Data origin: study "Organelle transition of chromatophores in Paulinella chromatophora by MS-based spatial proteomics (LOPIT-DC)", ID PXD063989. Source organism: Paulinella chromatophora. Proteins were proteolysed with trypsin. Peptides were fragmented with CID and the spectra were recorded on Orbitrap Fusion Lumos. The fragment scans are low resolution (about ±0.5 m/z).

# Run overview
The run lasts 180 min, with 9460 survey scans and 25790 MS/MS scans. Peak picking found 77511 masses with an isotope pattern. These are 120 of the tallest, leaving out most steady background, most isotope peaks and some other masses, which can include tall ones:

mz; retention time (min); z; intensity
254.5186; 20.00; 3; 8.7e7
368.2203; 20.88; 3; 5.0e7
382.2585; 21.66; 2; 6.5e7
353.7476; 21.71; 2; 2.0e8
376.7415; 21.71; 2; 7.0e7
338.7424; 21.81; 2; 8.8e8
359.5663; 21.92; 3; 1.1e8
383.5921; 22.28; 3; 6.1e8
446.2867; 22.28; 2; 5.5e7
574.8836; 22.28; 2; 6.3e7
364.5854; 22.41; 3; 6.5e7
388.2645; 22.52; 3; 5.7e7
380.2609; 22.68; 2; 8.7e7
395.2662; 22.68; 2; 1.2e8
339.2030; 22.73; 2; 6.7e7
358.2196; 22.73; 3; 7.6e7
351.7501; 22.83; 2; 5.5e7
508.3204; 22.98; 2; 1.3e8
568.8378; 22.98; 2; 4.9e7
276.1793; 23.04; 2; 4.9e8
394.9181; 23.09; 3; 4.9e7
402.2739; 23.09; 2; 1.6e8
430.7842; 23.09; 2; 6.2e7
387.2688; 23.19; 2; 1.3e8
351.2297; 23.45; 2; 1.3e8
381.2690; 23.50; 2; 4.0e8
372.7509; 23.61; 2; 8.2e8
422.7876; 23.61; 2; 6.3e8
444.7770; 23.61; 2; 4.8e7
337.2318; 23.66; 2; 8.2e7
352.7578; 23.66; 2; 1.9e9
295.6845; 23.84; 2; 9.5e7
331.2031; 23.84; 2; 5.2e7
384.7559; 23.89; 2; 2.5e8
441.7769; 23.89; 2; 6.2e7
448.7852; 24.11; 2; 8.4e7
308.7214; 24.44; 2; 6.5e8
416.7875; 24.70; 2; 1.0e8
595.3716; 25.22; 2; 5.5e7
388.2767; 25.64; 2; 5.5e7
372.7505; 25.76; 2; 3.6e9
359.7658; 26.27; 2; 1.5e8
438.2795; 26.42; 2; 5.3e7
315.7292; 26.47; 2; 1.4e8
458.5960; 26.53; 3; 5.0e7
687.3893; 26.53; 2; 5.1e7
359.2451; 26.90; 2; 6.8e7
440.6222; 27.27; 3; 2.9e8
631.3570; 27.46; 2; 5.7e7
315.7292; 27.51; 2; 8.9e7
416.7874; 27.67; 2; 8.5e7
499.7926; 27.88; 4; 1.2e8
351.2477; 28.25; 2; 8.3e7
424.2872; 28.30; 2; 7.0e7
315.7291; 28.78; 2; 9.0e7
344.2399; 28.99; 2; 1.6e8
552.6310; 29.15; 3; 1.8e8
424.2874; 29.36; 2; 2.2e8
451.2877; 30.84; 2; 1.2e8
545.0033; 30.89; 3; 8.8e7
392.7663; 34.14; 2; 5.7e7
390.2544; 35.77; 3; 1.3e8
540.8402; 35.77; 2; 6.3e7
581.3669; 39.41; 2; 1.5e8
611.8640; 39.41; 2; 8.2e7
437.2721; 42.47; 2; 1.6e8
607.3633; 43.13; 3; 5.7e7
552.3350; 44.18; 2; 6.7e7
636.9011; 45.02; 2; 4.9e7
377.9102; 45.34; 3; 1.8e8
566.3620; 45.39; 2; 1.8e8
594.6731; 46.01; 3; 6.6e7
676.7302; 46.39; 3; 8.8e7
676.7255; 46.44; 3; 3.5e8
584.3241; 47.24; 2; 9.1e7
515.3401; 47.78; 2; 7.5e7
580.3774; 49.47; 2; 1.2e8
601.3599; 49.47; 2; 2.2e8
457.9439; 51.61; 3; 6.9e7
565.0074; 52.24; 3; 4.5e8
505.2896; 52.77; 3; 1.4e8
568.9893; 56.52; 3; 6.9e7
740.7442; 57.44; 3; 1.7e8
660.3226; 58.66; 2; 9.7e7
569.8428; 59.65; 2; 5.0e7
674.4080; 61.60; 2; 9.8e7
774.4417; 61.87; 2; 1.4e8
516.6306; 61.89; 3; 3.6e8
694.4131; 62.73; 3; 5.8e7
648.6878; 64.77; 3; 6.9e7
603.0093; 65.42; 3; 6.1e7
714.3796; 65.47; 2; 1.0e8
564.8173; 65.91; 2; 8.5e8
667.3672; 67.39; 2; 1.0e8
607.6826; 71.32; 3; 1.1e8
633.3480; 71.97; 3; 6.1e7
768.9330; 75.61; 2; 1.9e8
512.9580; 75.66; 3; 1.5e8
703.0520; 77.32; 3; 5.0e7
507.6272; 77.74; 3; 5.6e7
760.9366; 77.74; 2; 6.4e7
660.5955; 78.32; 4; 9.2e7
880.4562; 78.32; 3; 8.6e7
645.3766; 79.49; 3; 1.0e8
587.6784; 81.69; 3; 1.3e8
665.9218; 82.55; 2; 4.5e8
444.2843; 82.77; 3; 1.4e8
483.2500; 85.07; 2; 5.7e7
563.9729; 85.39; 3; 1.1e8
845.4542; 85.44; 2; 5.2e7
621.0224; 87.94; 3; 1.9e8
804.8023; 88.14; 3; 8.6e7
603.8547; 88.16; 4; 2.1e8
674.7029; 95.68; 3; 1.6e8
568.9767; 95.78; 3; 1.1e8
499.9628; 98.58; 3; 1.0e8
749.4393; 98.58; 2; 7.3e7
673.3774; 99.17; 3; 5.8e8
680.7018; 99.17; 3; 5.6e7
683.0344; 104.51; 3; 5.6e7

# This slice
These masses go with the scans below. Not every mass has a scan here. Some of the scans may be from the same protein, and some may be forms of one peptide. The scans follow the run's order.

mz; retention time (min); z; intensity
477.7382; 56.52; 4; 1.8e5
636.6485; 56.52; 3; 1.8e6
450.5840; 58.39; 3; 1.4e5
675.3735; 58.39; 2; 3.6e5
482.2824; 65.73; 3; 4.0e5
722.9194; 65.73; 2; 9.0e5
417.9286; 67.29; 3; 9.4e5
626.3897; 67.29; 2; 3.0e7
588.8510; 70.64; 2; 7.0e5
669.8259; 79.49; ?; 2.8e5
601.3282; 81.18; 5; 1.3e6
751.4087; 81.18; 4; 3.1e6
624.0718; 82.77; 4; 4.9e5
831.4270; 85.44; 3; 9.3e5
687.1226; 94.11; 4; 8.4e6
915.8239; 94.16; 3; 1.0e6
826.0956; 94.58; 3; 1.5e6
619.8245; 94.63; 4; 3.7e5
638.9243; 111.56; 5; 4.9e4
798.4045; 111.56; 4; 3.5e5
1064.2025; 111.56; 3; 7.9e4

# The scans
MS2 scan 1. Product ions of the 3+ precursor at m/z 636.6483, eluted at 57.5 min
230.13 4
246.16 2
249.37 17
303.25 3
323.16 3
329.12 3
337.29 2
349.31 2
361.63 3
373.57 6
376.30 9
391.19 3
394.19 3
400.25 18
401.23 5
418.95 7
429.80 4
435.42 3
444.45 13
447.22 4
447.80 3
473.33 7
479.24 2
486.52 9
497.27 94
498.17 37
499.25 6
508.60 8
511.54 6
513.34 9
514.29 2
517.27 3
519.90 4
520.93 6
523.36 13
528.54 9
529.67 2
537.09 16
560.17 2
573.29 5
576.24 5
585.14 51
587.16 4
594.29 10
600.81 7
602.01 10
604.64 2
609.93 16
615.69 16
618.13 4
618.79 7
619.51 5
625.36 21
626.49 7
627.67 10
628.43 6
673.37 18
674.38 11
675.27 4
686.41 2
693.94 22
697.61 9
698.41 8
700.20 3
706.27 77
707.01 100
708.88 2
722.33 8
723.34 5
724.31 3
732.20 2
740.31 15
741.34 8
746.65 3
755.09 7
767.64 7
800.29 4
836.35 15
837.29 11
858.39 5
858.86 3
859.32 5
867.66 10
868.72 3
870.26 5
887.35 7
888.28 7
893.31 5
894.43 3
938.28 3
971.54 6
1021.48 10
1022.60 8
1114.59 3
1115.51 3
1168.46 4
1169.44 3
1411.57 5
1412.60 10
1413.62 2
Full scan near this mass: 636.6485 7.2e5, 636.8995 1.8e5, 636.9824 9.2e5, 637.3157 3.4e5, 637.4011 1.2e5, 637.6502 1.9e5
Proposed sequence: [TMT6plex]-VALC[Carbamidomethyl]YGQM[Oxidation]NEPPGAR
Assignment confidence: high
Protein: ATP synthase subunit beta (atpB, B1X3Z5, Paulinella chromatophora)
Fragment assignments: y2+ = 246.16, y5++ = 249.37, y3+ = 303.25, y4+ or b2+ = 400.25, y8++ = 444.45, y5-H2O+ = 479.24, y5+ = 497.27, y5+ M+1 = 498.17, b3+ = 513.34, b3+ M+1 = 514.29, y10++ = 537.09, b8++ = 585.14, b4+ = 673.37, b4+ M+1 = 674.38, b10++ = 706.27, y7-H2O+ = 722.33, y7+ = 740.31, y7+ M+1 = 741.34, b5+ = 836.35, b14++ = 867.66, y8+ = 887.35, b7+ = 1021.48, b7+ M+1 = 1022.60, b8+ = 1168.46, b8+ M+1 = 1169.44, b10+ = 1411.57

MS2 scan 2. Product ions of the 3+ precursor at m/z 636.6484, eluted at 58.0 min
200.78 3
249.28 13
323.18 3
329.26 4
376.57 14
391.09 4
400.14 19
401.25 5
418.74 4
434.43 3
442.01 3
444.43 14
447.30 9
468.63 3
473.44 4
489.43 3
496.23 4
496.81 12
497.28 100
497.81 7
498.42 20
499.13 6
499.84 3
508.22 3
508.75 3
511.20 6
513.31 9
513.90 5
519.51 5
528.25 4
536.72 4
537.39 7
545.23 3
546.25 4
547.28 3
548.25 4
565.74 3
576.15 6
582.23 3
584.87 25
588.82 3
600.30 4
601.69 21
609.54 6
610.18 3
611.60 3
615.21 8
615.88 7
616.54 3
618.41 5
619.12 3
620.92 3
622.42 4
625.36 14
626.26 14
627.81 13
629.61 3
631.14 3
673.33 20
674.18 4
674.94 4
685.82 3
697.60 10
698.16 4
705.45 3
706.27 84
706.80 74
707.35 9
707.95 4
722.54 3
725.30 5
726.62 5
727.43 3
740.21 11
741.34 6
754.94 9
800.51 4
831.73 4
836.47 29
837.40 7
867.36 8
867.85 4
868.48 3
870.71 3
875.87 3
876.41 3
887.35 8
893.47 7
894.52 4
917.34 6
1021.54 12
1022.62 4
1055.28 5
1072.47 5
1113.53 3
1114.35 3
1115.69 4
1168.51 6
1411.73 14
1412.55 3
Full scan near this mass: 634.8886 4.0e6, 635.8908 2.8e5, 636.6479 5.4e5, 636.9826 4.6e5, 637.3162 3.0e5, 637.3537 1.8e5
Same precursor as scan 1 and at about the same time. The peaks in common include scan 1's b10++, b14++, y5+, y5++, y7+, y8+, y8++ and y10++.
Proposed sequence: [TMT6plex]-VALC[Carbamidomethyl]YGQM[Oxidation]NEPPGAR
Assignment confidence: high
Protein: ATP synthase subunit beta (atpB, B1X3Z5, Paulinella chromatophora)
Fragment assignments: y5++ = 249.28, b1+ = 329.26, y4+ or b2+ = 400.14, y8++ = 444.43, b6++ = 447.30, y5+ = 497.28, y9++ = 508.22, b3+ = 513.31, y10++ = 536.72, b8++ = 584.87, y11++ = 618.41, y6+ = 626.26, b4+ = 673.33, b4+ M+1 = 674.18, b10++ = 706.27, y7+ = 740.21, y7+ M+1 = 741.34, y13++ or b11++ = 754.94, b5+ = 836.47, b5+ M+1 = 837.40, b14++ = 867.36, y8+ = 887.35, b6+ = 893.47, b6+ M+1 = 894.52, b7+ = 1021.54, b7+ M+1 = 1022.62, y10+ = 1072.47, b8+ = 1168.51, b10+ = 1411.73, b10+ M+1 = 1412.55

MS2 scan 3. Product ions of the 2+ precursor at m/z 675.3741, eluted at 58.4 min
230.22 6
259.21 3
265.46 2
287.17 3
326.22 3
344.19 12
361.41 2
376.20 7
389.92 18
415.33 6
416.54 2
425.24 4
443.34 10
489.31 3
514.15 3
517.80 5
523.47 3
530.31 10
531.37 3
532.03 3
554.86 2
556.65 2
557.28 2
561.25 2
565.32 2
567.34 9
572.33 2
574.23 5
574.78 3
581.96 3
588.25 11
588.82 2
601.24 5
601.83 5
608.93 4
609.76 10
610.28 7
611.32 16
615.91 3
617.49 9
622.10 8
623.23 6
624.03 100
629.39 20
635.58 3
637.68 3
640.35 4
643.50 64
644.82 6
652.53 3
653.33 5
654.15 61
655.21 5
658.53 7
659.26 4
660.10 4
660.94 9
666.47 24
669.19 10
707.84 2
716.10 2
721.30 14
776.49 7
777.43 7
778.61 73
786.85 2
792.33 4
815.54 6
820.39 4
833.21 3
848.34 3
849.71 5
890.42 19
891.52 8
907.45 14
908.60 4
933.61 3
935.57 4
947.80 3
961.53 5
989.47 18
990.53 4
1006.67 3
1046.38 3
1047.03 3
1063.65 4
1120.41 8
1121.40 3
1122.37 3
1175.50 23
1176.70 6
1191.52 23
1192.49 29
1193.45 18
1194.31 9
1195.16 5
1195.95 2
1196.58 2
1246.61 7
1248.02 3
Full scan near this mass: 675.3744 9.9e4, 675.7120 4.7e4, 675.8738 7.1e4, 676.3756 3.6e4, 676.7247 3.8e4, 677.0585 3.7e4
Proposed sequence: [TMT6plex]-GGVSVFGGVGER
Assignment confidence: high
Protein: ATP synthase subunit beta (atpB, B1X3Z5, Paulinella chromatophora)
Fragment assignments: a1+ = 259.21, b2-H2O+ = 326.22, b2+ = 344.19, a3+ = 415.33, b3-H2O+ = 425.24, b3+ = 443.34, b4+ = 530.31, b4+ M+1 = 531.37, y6-NH3+ = 557.28, y6+ = 574.23, b5-H2O+ = 611.32, b5+ = 629.39, parent-H2O++ = 666.47, y7+ = 721.30, b6+ = 776.49, b7-H2O+ = 815.54, y8+ = 820.39, b8+ or y9-NH3+ = 890.42, y9+ = 907.45, y9+ M+1 = 908.60, a9+ = 961.53, b9+ or y10-NH3+ = 989.47, b11+ = 1175.50, b11+ M+1 = 1176.70

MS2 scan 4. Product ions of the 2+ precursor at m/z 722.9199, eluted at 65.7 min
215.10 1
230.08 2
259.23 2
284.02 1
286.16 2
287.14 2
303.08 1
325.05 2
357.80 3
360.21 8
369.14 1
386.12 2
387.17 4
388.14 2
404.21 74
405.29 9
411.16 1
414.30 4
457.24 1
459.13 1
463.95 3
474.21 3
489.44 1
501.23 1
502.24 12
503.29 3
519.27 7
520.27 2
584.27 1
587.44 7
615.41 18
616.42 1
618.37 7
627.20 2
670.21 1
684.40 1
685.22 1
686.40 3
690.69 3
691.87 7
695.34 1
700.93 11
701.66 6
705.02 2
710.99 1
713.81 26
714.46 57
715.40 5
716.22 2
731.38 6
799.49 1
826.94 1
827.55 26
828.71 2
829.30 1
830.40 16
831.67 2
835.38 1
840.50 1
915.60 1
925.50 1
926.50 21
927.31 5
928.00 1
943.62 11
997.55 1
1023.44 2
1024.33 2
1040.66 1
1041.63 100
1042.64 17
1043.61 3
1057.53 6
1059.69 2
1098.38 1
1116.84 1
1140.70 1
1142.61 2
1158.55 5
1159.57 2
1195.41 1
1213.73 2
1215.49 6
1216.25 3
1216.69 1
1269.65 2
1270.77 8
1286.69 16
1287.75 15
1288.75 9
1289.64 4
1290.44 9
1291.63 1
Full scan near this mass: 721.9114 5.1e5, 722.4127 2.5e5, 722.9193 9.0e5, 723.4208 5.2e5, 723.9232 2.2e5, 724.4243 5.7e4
Proposed sequence: [TMT6plex]-GTNLVLVDTAGR
Assignment confidence: high
Protein: Signal recognition particle-docking protein FtsY (ftsY, B1X4I1, Paulinella chromatophora)
Fragment assignments: y3-NH3+ = 286.16, a2+ = 360.21, y4-NH3+ = 387.17, y4+ = 404.21, y4+ M+1 = 405.29, a3+ = 474.21, b3+ or y5-NH3+ = 502.24, y5+ = 519.27, y5+ M+1 = 520.27, a4+ = 587.44, b4+ = 615.41, b4+ M+1 = 616.42, y6+ = 618.37, a5+ = 686.40, parent-H2O++ = 713.81, y7+ = 731.38, b6+ = 827.55, b6+ M+1 = 828.71, y8+ = 830.40, b7+ or y9-NH3+ = 926.50, y9+ = 943.62, b8+ = 1041.63, b8+ M+1 = 1042.64, y10+ = 1057.53, b9+ = 1142.61, y11+ = 1158.55, y11+ M+1 = 1159.57, b11+ = 1270.77

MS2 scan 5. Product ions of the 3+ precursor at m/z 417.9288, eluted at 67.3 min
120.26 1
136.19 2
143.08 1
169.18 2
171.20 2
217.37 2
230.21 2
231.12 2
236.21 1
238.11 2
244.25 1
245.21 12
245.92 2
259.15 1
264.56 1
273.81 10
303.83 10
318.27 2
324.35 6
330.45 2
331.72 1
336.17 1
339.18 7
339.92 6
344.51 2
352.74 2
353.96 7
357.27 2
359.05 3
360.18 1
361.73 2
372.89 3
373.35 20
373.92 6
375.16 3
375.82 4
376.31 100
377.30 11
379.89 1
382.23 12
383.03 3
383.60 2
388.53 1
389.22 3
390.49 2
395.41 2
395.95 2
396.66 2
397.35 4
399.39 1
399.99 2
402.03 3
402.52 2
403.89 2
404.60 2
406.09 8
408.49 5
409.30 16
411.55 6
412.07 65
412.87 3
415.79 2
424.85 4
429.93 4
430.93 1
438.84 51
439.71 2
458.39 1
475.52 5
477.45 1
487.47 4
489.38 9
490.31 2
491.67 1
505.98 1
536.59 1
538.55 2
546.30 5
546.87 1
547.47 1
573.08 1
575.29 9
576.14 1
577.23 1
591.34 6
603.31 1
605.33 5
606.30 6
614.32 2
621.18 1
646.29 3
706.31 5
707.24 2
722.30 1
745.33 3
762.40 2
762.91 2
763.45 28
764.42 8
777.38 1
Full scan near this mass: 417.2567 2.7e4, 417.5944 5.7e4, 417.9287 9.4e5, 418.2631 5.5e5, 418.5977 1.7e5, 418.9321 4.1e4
Proposed sequence: [TMT6plex]-VFETGIK[TMT6plex]
Assignment confidence: fairly high
Protein: ATP synthase subunit beta (atpB, B1X3Z5, Paulinella chromatophora)
Fragment assignments: y2++ = 245.21, y3++ = 273.81, y4++ = 324.35, b5-H2O++ = 373.35, y1+ = 376.31, y1+ M+1 = 377.30, b5++ = 382.23, parent-H2O+++ = 412.07, b6++ = 438.84, y2+ = 489.38, y2+ M+1 = 490.31, y3+ = 546.30, b3+ = 605.33, b5+ = 763.45, b5+ M+1 = 764.42

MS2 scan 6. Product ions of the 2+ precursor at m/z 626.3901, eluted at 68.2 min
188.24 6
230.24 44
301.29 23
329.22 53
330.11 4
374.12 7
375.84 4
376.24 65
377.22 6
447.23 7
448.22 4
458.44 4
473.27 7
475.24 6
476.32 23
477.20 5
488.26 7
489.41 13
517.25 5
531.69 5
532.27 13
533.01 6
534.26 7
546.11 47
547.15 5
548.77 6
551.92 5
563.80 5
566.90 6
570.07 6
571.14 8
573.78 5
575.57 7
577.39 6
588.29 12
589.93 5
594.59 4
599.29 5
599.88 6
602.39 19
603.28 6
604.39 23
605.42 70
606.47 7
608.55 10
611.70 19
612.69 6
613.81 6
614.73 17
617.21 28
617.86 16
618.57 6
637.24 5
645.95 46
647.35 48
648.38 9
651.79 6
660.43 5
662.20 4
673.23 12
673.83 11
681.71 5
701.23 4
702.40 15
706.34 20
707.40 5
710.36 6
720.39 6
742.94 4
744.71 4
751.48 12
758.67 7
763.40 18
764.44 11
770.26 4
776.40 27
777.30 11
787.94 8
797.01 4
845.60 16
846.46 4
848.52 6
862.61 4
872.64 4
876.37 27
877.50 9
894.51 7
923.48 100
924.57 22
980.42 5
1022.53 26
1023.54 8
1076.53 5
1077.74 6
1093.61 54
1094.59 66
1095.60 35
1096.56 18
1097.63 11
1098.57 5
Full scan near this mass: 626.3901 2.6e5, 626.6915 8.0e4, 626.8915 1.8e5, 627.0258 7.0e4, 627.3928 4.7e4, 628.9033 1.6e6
The same neutral mass as scan 5, at another charge. The peaks in common include scan 5's b3+, b5+, y1+ and y2+.
Proposed sequence: [TMT6plex]-VFETGIK[TMT6plex]
Assignment confidence: high
Protein: ATP synthase subunit beta (atpB, B1X3Z5, Paulinella chromatophora)
Fragment assignments: a1+ = 301.29, b1+ = 329.22, y1+ = 376.24, y1+ M+1 = 377.22, b2+ = 476.32, b2+ M+1 = 477.20, y2+ = 489.41, a3+ = 577.39, b3-NH3+ = 588.29, b3+ = 605.42, b3+ M+1 = 606.47, parent-H2O++ = 617.21, y4+ = 647.35, y4+ M+1 = 648.38, b4+ = 706.34, b4+ M+1 = 707.40, b5+ = 763.40, b5+ M+1 = 764.44, y5+ = 776.40, y5+ M+1 = 777.30, b6+ = 876.37, b6+ M+1 = 877.50, y6+ = 923.48, y6+ M+1 = 924.57

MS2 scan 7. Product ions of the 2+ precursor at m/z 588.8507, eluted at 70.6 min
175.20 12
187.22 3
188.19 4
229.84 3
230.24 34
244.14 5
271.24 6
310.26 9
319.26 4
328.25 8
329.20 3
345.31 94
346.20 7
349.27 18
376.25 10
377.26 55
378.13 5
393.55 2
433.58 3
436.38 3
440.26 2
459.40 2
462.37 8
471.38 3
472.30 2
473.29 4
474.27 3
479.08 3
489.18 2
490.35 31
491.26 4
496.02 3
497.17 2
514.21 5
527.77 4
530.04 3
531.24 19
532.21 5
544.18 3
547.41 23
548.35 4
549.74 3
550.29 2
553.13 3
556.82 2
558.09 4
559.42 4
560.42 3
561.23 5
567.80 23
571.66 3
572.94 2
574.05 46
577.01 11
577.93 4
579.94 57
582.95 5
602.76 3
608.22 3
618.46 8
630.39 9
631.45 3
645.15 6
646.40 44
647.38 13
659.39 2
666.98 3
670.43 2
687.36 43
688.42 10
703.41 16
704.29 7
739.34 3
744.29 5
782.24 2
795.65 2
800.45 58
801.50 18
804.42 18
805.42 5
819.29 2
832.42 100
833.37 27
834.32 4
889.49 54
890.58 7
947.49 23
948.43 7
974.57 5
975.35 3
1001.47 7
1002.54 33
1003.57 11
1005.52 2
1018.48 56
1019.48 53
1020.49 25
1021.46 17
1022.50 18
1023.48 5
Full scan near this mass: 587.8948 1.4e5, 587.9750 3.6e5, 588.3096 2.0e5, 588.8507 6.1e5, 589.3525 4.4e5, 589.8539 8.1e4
Proposed sequence: [TMT6plex]-FIGVGEGIR
Assignment confidence: high
Protein: Signal recognition particle-docking protein FtsY (ftsY, B1X4I1, Paulinella chromatophora)
Fragment assignments: y1+ = 175.20, y3+ = 345.31, a1+ = 349.27, b1+ = 377.26, b1+ M+1 = 378.13, a2+ = 462.37, b2+ = 490.35, b2+ M+1 = 491.26, y5-NH3+ = 514.21, y5+ = 531.24, y5+ M+1 = 532.21, b3+ = 547.41, b3+ M+1 = 548.35, parent-H2O++ = 579.94, a4+ = 618.46, y6+ = 630.39, y6+ M+1 = 631.45, b4+ = 646.40, b4+ M+1 = 647.38, y7+ = 687.36, y7+ M+1 = 688.42, b5+ = 703.41, b5+ M+1 = 704.29, y8+ = 800.45, y8+ M+1 = 801.50, b6+ = 832.42, b6+ M+1 = 833.37, b7+ = 889.49, b7+ M+1 = 890.58, b8+ = 1002.54, b8+ M+1 = 1003.57

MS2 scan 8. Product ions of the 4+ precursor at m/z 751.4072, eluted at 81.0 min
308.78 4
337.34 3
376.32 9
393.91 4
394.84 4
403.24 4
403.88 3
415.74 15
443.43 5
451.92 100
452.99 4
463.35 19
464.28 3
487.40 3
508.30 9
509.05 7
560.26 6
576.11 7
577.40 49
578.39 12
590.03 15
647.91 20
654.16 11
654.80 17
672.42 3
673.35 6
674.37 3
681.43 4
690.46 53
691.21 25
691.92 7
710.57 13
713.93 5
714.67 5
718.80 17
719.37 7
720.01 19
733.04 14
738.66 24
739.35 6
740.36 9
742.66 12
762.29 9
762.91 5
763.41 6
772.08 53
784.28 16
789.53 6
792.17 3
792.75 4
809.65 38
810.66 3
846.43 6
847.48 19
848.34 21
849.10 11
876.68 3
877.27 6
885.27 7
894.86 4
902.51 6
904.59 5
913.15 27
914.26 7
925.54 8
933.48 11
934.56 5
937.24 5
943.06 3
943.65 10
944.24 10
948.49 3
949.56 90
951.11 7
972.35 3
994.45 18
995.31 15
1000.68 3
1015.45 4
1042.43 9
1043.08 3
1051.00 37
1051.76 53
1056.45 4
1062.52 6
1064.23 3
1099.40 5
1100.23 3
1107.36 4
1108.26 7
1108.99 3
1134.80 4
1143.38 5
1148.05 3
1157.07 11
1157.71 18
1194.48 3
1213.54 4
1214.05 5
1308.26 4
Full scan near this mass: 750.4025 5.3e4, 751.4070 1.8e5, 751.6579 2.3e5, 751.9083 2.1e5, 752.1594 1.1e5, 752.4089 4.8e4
Proposed sequence: [TMT6plex]-TREGNDLYEEFK[TMT6plex]ESGVINSK[TMT6plex]
Assignment confidence: high
Protein: ATP synthase subunit beta (atpB, B1X3Z5, Paulinella chromatophora)
Fragment assignments: y1+ = 376.32, b6++ = 451.92, y2+ = 463.35, y2+ M+1 = 464.28, b2+ = 487.40, b7++ = 508.30, y3+ = 577.40, y3+ M+1 = 578.39, b8++ = 590.03, b12+++ = 647.91, b9++ = 654.80, y4-H2O+ = 672.42, y4+ = 690.46, b10++ = 718.80, b14+++ = 720.01, b16+++ = 772.08, y10++ = 784.28, y5+ = 789.53, b17+++ = 809.65, y6+ = 846.43, y11++ = 848.34, b6+ = 902.51, y12++ = 913.15, y7+ = 933.48, y7+ M+1 = 934.56, y13++ = 994.45, b7+ = 1015.45, y14++ = 1051.00, y8+ = 1062.52

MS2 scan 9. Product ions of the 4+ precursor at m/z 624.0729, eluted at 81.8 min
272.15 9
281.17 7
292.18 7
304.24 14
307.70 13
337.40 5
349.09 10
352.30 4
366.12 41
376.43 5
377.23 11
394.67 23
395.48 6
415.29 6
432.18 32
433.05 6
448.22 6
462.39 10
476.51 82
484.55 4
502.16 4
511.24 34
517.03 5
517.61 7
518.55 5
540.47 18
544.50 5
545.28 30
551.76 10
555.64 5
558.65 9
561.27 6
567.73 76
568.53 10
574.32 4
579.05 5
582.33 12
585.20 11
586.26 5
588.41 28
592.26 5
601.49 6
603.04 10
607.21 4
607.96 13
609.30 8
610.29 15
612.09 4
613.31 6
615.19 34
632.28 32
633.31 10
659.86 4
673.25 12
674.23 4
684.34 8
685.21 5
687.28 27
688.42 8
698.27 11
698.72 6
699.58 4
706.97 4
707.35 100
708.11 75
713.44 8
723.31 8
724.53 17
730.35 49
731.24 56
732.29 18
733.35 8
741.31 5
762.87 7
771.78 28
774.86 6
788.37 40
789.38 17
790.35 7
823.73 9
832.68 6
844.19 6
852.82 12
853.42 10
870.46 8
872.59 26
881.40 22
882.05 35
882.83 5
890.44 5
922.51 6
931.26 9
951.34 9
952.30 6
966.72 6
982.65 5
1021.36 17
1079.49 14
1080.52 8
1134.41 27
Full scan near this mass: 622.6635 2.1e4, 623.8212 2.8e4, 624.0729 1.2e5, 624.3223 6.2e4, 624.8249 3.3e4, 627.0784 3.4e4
Proposed sequence: [TMT6plex]-M[Oxidation]PSAVGYQPTLGTDVGQLQER picked at isotope +1
Assignment confidence: high
Protein: ATP synthase subunit beta (atpB, B1X3Z5, Paulinella chromatophora)
Fragment assignments: y2+ = 304.24, a1+ = 349.09, y6++ or b5++ = 366.12, b1+ = 377.23, y3+ = 432.18, y3+ M+1 = 433.05, y4+ = 545.28, y10++ = 551.76, b3+ = 561.27, b4+ = 632.28, b4+ M+1 = 633.31, y5+ = 673.25, y5+ M+1 = 674.23, y13++ = 707.35, b12++ = 724.53, y6+ = 730.35, b5+ = 731.24, b5+ M+1 = 732.29, b13++ = 774.86, b6+ = 788.37, b6+ M+1 = 789.38, y15++ = 852.82, y16++ = 881.40, b15++ = 882.05, y17++ = 931.26, b7+ = 951.34, b7+ M+1 = 952.30, b8+ = 1079.49, b8+ M+1 = 1080.52

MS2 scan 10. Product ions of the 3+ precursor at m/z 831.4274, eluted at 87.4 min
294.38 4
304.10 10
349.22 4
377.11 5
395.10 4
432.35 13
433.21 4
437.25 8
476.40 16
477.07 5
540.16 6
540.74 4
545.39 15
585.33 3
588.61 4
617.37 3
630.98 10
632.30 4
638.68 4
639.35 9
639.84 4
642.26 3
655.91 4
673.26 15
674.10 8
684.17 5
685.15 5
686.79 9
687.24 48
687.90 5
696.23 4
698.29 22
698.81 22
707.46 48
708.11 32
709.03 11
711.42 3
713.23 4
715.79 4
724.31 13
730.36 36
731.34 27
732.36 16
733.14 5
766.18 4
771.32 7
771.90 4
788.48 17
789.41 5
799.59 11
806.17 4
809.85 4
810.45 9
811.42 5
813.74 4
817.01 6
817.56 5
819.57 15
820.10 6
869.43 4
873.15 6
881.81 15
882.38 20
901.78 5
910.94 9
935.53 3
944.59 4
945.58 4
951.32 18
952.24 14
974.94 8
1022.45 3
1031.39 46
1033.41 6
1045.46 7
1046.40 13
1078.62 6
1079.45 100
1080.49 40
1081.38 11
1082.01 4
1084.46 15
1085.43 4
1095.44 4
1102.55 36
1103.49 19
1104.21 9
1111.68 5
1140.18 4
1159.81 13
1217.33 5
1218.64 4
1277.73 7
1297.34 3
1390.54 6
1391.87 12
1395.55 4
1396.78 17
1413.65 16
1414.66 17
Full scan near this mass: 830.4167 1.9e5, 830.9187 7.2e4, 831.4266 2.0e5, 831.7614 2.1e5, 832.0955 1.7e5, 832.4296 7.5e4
Proposed sequence: [TMT6plex]-M[Oxidation]PSAVGYQPTLGTDVGQLQER
Assignment confidence: high
Protein: ATP synthase subunit beta (atpB, B1X3Z5, Paulinella chromatophora)
Fragment assignments: y2+ = 304.10, a1+ = 349.22, b1+ = 377.11, b7++ = 476.40, y4+ = 545.39, b4+ = 632.30, b10++ = 639.35, y5+ = 673.26, y5+ M+1 = 674.10, b11-H2O++ = 686.79, y13-H2O++ = 698.29, y13++ = 707.46, b12++ = 724.31, y6+ = 730.36, b6+ = 788.48, b6+ M+1 = 789.41, b15++ = 882.38, b16++ = 910.94, b7+ = 951.32, b17++ = 974.94, b18++ = 1031.39, y9+ = 1045.46, b8+ = 1079.45, b8+ M+1 = 1080.49, y10-H2O+ = 1084.46, y10+ = 1102.55, y10+ M+1 = 1103.49, b20++ = 1159.81, b10+ = 1277.73, y13+ = 1413.65, y13+ M+1 = 1414.66

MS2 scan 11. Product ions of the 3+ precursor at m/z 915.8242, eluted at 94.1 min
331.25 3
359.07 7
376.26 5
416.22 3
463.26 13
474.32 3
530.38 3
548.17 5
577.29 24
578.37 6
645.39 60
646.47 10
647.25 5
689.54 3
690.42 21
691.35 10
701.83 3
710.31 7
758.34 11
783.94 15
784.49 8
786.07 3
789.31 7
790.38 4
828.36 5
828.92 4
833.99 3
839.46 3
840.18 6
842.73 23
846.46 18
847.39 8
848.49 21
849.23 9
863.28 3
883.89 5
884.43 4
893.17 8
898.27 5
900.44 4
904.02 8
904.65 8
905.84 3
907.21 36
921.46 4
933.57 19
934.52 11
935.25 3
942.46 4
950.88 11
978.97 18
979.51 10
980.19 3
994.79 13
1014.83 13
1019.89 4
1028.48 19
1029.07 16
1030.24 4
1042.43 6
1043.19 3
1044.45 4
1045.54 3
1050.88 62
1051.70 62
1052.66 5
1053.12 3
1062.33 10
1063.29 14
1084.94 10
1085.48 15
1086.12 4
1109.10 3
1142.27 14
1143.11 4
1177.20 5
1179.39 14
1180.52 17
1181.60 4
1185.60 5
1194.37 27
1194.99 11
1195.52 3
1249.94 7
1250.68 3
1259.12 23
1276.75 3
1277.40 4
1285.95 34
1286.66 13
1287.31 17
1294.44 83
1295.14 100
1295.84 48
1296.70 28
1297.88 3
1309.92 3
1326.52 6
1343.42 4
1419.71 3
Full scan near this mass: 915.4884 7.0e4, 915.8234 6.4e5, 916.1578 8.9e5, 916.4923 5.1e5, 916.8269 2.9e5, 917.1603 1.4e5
Compared with scan 8, this peptide measures about 257.15 Da lighter. Shared peaks include that scan's y3+, y4+, y6+, y7+, y10++, y11++, y13++ and y14++. Shifted by that mass: that scan's b6+ to 645.39 (b4+ here), b7+ to 758.34 (b5+ here).
Proposed sequence: [TMT6plex]-EGNDLYEEFK[TMT6plex]ESGVINSK[TMT6plex]
Assignment confidence: high
Protein: ATP synthase subunit beta (atpB, B1X3Z5, Paulinella chromatophora)
Fragment assignments: a1+ = 331.25, y1+ = 376.26, b2+ = 416.22, y2+ = 463.26, b3+ = 530.38, y3+ = 577.29, y3+ M+1 = 578.37, b4+ = 645.39, b4+ M+1 = 646.47, y4+ = 690.42, y4+ M+1 = 691.35, b5+ = 758.34, y10++ = 783.94, b10++ = 842.73, y6+ = 846.46, y6+ M+1 = 847.39, y11++ = 848.49, y12-H2O++ = 904.02, b11++ = 907.21, b6+ = 921.46, y7+ = 933.57, y7+ M+1 = 934.52, b12++ = 950.88, b13++ = 978.97, y13++ = 994.79, b14++ = 1028.48, y14++ = 1050.88, b15++ = 1085.48, b16++ = 1142.27, b8+ = 1179.39, y17++ = 1194.37, b9+ = 1326.52, y9+ = 1419.71

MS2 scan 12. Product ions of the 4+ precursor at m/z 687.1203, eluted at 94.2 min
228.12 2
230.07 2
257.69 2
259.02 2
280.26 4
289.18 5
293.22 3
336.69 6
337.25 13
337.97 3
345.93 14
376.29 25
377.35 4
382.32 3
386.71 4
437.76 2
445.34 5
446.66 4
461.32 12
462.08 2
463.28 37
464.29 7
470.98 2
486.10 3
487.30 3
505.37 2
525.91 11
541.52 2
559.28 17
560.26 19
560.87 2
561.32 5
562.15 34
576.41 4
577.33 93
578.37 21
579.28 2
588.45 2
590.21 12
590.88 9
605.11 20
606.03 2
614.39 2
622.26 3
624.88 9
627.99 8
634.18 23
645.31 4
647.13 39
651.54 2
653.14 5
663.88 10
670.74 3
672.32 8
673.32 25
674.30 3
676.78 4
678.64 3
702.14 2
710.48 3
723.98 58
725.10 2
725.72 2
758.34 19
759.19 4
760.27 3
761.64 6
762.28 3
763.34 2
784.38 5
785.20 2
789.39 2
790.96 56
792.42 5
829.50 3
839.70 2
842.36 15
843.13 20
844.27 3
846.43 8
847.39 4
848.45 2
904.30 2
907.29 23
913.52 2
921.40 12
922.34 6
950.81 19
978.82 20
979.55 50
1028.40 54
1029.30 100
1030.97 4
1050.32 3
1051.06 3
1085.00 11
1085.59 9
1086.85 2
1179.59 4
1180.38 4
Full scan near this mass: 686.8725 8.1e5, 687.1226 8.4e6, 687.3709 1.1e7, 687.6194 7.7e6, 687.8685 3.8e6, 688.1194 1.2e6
The same neutral mass as scan 11, in a different charge state and at about the same time. Recurring here: that scan's b13++, b14++, b15++, y1+, y2+, y3+, y6+ and y14++.
Proposed sequence: [TMT6plex]-EGNDLYEEFK[TMT6plex]ESGVINSK[TMT6plex]
Assignment confidence: high
Protein: ATP synthase subunit beta (atpB, B1X3Z5, Paulinella chromatophora)
Fragment assignments: y4++ = 345.93, y1+ = 376.29, y1+ M+1 = 377.35, b6++ = 461.32, y2+ = 463.28, y2+ M+1 = 464.29, b7++ = 525.91, y3-H2O+ = 559.28, y3+ = 577.33, y3+ M+1 = 578.37, b8++ = 590.21, b4+ = 645.31, b9++ = 663.88, y4-NH3+ = 673.32, y4-NH3+ M+1 = 674.30, y9++ = 710.48, b5+ = 758.34, b5+ M+1 = 759.19, y5+ = 789.39, y6-NH3+ = 829.50, b10++ = 842.36, y6+ = 846.43, y6+ M+1 = 847.39, b11++ = 907.29, b6+ = 921.40, b6+ M+1 = 922.34, b12++ = 950.81, b13++ = 978.82, b14++ = 1028.40, y14++ = 1051.06, b15++ = 1085.00, b8+ = 1179.59

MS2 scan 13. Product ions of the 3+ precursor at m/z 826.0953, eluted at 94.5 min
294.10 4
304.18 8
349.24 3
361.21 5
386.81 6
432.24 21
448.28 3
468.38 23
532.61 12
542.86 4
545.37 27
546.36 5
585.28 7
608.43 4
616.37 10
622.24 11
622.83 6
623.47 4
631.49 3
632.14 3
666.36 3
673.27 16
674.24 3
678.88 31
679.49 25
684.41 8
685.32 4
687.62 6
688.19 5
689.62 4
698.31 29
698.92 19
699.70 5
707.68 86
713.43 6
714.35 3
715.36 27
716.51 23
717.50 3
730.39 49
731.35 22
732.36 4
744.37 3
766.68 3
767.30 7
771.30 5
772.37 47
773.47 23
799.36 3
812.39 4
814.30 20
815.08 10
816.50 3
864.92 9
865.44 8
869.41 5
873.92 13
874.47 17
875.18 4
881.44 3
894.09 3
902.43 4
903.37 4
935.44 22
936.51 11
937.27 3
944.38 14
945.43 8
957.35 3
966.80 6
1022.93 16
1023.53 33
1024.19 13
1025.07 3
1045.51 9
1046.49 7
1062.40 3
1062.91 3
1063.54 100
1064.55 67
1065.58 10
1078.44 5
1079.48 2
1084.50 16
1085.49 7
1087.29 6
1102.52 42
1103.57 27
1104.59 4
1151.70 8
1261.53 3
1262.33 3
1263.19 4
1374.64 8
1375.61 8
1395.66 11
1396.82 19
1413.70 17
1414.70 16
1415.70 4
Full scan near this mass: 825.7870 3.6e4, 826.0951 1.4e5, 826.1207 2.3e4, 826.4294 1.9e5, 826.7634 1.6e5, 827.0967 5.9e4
Compared with scan 10, this peptide measures about 16.00 Da lighter. Recurring here: scan 10's y2+, y5+, y6+, y9+, y10+, y13+ and y13++. Shifted by that mass, divided by the ion's charge: scan 10's b1+ to 361.21, b4+ to 616.37, b6+ to 772.37, b7+ to 935.44, b7++ to 468.38.
Proposed sequence: [TMT6plex]-MPSAVGYQPTLGTDVGQLQER
Assignment confidence: high
Protein: ATP synthase subunit beta (atpB, B1X3Z5, Paulinella chromatophora)
Fragment assignments: y2+ = 304.18, b1+ = 361.21, y3+ = 432.24, b7++ = 468.38, y4+ or b3+ = 545.37, y11++ = 608.43, b4+ = 616.37, b10-H2O++ = 622.24, b10++ = 631.49, y5+ = 673.27, y5+ M+1 = 674.24, b11-H2O++ = 678.88, y13-H2O++ or b5-NH3+ = 698.31, y13++ = 707.68, b5+ = 715.36, y6+ = 730.39, y6+ M+1 = 731.35, y14++ = 771.30, b6+ = 772.37, b6+ M+1 = 773.47, y7-NH3+ = 812.39, b15-H2O++ = 864.92, b15++ = 873.92, y16++ = 881.44, b16++ = 902.43, b7+ = 935.44, b7+ M+1 = 936.51, y8+ = 944.38, y8+ M+1 = 945.43, b18++ = 1022.93, y9+ = 1045.51, b8+ = 1063.54, b8+ M+1 = 1064.55, y10-H2O+ = 1084.50, y10+ = 1102.52, y10+ M+1 = 1103.57, b20++ = 1151.70, b10+ = 1261.53, b11+ = 1374.64, y13-H2O+ = 1395.66, y13+ = 1413.70, y13+ M+1 = 1414.70

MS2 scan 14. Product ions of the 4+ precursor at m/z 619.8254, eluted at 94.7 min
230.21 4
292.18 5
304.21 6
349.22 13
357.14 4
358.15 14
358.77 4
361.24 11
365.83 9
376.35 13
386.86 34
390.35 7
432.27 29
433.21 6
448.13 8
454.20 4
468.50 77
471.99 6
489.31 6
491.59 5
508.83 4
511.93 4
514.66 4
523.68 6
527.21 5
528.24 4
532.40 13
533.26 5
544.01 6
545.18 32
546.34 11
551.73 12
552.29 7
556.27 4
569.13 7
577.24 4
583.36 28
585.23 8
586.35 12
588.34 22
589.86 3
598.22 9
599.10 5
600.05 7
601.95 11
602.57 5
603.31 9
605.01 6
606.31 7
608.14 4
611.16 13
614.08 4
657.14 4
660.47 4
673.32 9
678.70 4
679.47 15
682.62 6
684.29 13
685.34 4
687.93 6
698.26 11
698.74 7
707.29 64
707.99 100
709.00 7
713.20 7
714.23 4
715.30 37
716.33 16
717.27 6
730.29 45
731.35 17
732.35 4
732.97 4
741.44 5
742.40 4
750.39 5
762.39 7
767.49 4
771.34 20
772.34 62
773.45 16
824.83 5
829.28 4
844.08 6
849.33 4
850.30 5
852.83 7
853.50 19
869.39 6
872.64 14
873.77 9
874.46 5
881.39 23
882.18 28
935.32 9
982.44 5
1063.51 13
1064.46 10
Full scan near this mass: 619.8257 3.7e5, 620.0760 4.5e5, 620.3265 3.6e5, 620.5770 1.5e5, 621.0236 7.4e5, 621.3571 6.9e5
Same neutral mass as scan 13, in a different charge state and at about the same time. Shared peaks include that scan's b7+, b8+, y3+, y5+, y6+, y13++, y14++ and y16++.
Proposed sequence: [TMT6plex]-MPSAVGYQPTLGTDVGQLQER
Assignment confidence: high
Protein: ATP synthase subunit beta (atpB, B1X3Z5, Paulinella chromatophora)
Fragment assignments: b1+ = 361.24, y6++ = 365.83, b6++ = 386.86, y3+ = 432.27, y3+ M+1 = 433.21, y4+ or b3+ = 545.18, y10++ = 551.73, b4-H2O+ = 598.22, y5+ = 673.32, y13-H2O++ or b5-NH3+ = 698.26, y13++ = 707.29, b5+ = 715.30, y6+ = 730.29, y6+ M+1 = 731.35, y14++ = 771.34, b6+ = 772.34, b6+ M+1 = 773.45, y7+ = 829.28, y15++ = 852.83, y16++ = 881.39, b7+ = 935.32, b8+ = 1063.51, b8+ M+1 = 1064.46

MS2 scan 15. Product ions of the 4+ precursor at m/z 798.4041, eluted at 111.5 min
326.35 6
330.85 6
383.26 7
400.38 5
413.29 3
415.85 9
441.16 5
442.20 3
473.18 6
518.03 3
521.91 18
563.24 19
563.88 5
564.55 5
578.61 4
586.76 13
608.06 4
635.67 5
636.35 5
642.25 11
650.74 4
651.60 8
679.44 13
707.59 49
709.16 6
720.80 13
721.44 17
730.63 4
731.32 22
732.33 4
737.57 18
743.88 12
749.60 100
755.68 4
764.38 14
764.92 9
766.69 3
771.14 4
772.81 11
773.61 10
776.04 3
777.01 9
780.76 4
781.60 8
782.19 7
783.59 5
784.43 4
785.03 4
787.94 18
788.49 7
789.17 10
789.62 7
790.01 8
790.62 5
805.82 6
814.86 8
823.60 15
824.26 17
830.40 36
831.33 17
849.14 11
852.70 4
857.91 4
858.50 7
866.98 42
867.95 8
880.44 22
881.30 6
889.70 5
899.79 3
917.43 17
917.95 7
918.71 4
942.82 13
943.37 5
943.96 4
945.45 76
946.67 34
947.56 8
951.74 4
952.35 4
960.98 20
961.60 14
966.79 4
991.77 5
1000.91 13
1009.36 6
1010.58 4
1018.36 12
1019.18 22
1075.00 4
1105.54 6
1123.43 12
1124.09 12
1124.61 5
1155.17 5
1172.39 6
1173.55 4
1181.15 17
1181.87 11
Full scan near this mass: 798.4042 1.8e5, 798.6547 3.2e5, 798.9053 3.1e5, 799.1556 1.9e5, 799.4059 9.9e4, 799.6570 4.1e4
Proposed sequence: [TMT6plex]-GIYPAVDPLDSTSTMLQPSIVGDEHYR
Assignment confidence: high
Protein: ATP synthase subunit beta (atpB, B1X3Z5, Paulinella chromatophora)
Fragment assignments: b3+ = 563.24, y10++ = 586.76, b4-H2O+ = 642.25, y18+++ or b11++ = 679.44, y12++ = 707.59, b5+ = 731.32, b5+ M+1 = 732.33, y20+++ = 749.60, y13++ = 772.81, y21+++ = 787.94, y14++ = 823.60, b14++ = 824.26, b6+ = 830.40, b6+ M+1 = 831.33, y15++ = 866.98, b15-H2O++ = 880.44, y16++ or a7+ = 917.43, b7+ = 945.45, y17++ = 960.98, b17-H2O++ = 1000.91, y18++ = 1018.36, y19++ = 1075.00, y20++ = 1123.43, y21++ = 1181.15

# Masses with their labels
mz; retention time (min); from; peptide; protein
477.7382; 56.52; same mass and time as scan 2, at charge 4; [TMT6plex]-VALC[Carbamidomethyl]YGQM[Oxidation]NEPPGAR; atpB
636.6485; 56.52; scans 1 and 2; [TMT6plex]-VALC[Carbamidomethyl]YGQM[Oxidation]NEPPGAR; atpB
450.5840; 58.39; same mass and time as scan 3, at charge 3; [TMT6plex]-GGVSVFGGVGER; atpB
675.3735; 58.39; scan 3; [TMT6plex]-GGVSVFGGVGER; atpB
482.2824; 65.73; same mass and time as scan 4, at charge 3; [TMT6plex]-GTNLVLVDTAGR; ftsY
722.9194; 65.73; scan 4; [TMT6plex]-GTNLVLVDTAGR; ftsY
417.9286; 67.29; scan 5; [TMT6plex]-VFETGIK[TMT6plex]; atpB
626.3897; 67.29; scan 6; [TMT6plex]-VFETGIK[TMT6plex]; atpB
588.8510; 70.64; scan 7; [TMT6plex]-FIGVGEGIR; ftsY
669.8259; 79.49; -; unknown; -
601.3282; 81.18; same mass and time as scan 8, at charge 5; [TMT6plex]-TREGNDLYEEFK[TMT6plex]ESGVINSK[TMT6plex]; atpB
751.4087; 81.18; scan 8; [TMT6plex]-TREGNDLYEEFK[TMT6plex]ESGVINSK[TMT6plex]; atpB
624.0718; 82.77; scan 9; [TMT6plex]-M[Oxidation]PSAVGYQPTLGTDVGQLQER picked at isotope +1; atpB
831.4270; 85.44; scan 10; [TMT6plex]-M[Oxidation]PSAVGYQPTLGTDVGQLQER; atpB
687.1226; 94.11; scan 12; [TMT6plex]-EGNDLYEEFK[TMT6plex]ESGVINSK[TMT6plex]; atpB
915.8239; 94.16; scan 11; [TMT6plex]-EGNDLYEEFK[TMT6plex]ESGVINSK[TMT6plex]; atpB
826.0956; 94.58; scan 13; [TMT6plex]-MPSAVGYQPTLGTDVGQLQER; atpB
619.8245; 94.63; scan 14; [TMT6plex]-MPSAVGYQPTLGTDVGQLQER; atpB
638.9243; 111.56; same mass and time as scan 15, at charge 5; [TMT6plex]-GIYPAVDPLDSTSTMLQPSIVGDEHYR; atpB
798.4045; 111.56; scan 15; [TMT6plex]-GIYPAVDPLDSTSTMLQPSIVGDEHYR; atpB
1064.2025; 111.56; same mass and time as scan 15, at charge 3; [TMT6plex]-GIYPAVDPLDSTSTMLQPSIVGDEHYR; atpB

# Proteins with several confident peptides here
- Scans 1, 2, 3, 5, 6, 8, 9, 10, 11, 12, 13, 14 and 15: 7 peptides of ATP synthase subunit beta (atpB, B1X3Z5, Paulinella chromatophora). These scans cover residues 140-146, 186-217, 224-238, 284-304 and 352-378 of its 488 residues.
- Scans 4 and 7: 2 peptides of Signal recognition particle-docking protein FtsY (ftsY, B1X4I1, Paulinella chromatophora). These scans cover residues 318-329 and 413-421 of its 439 residues.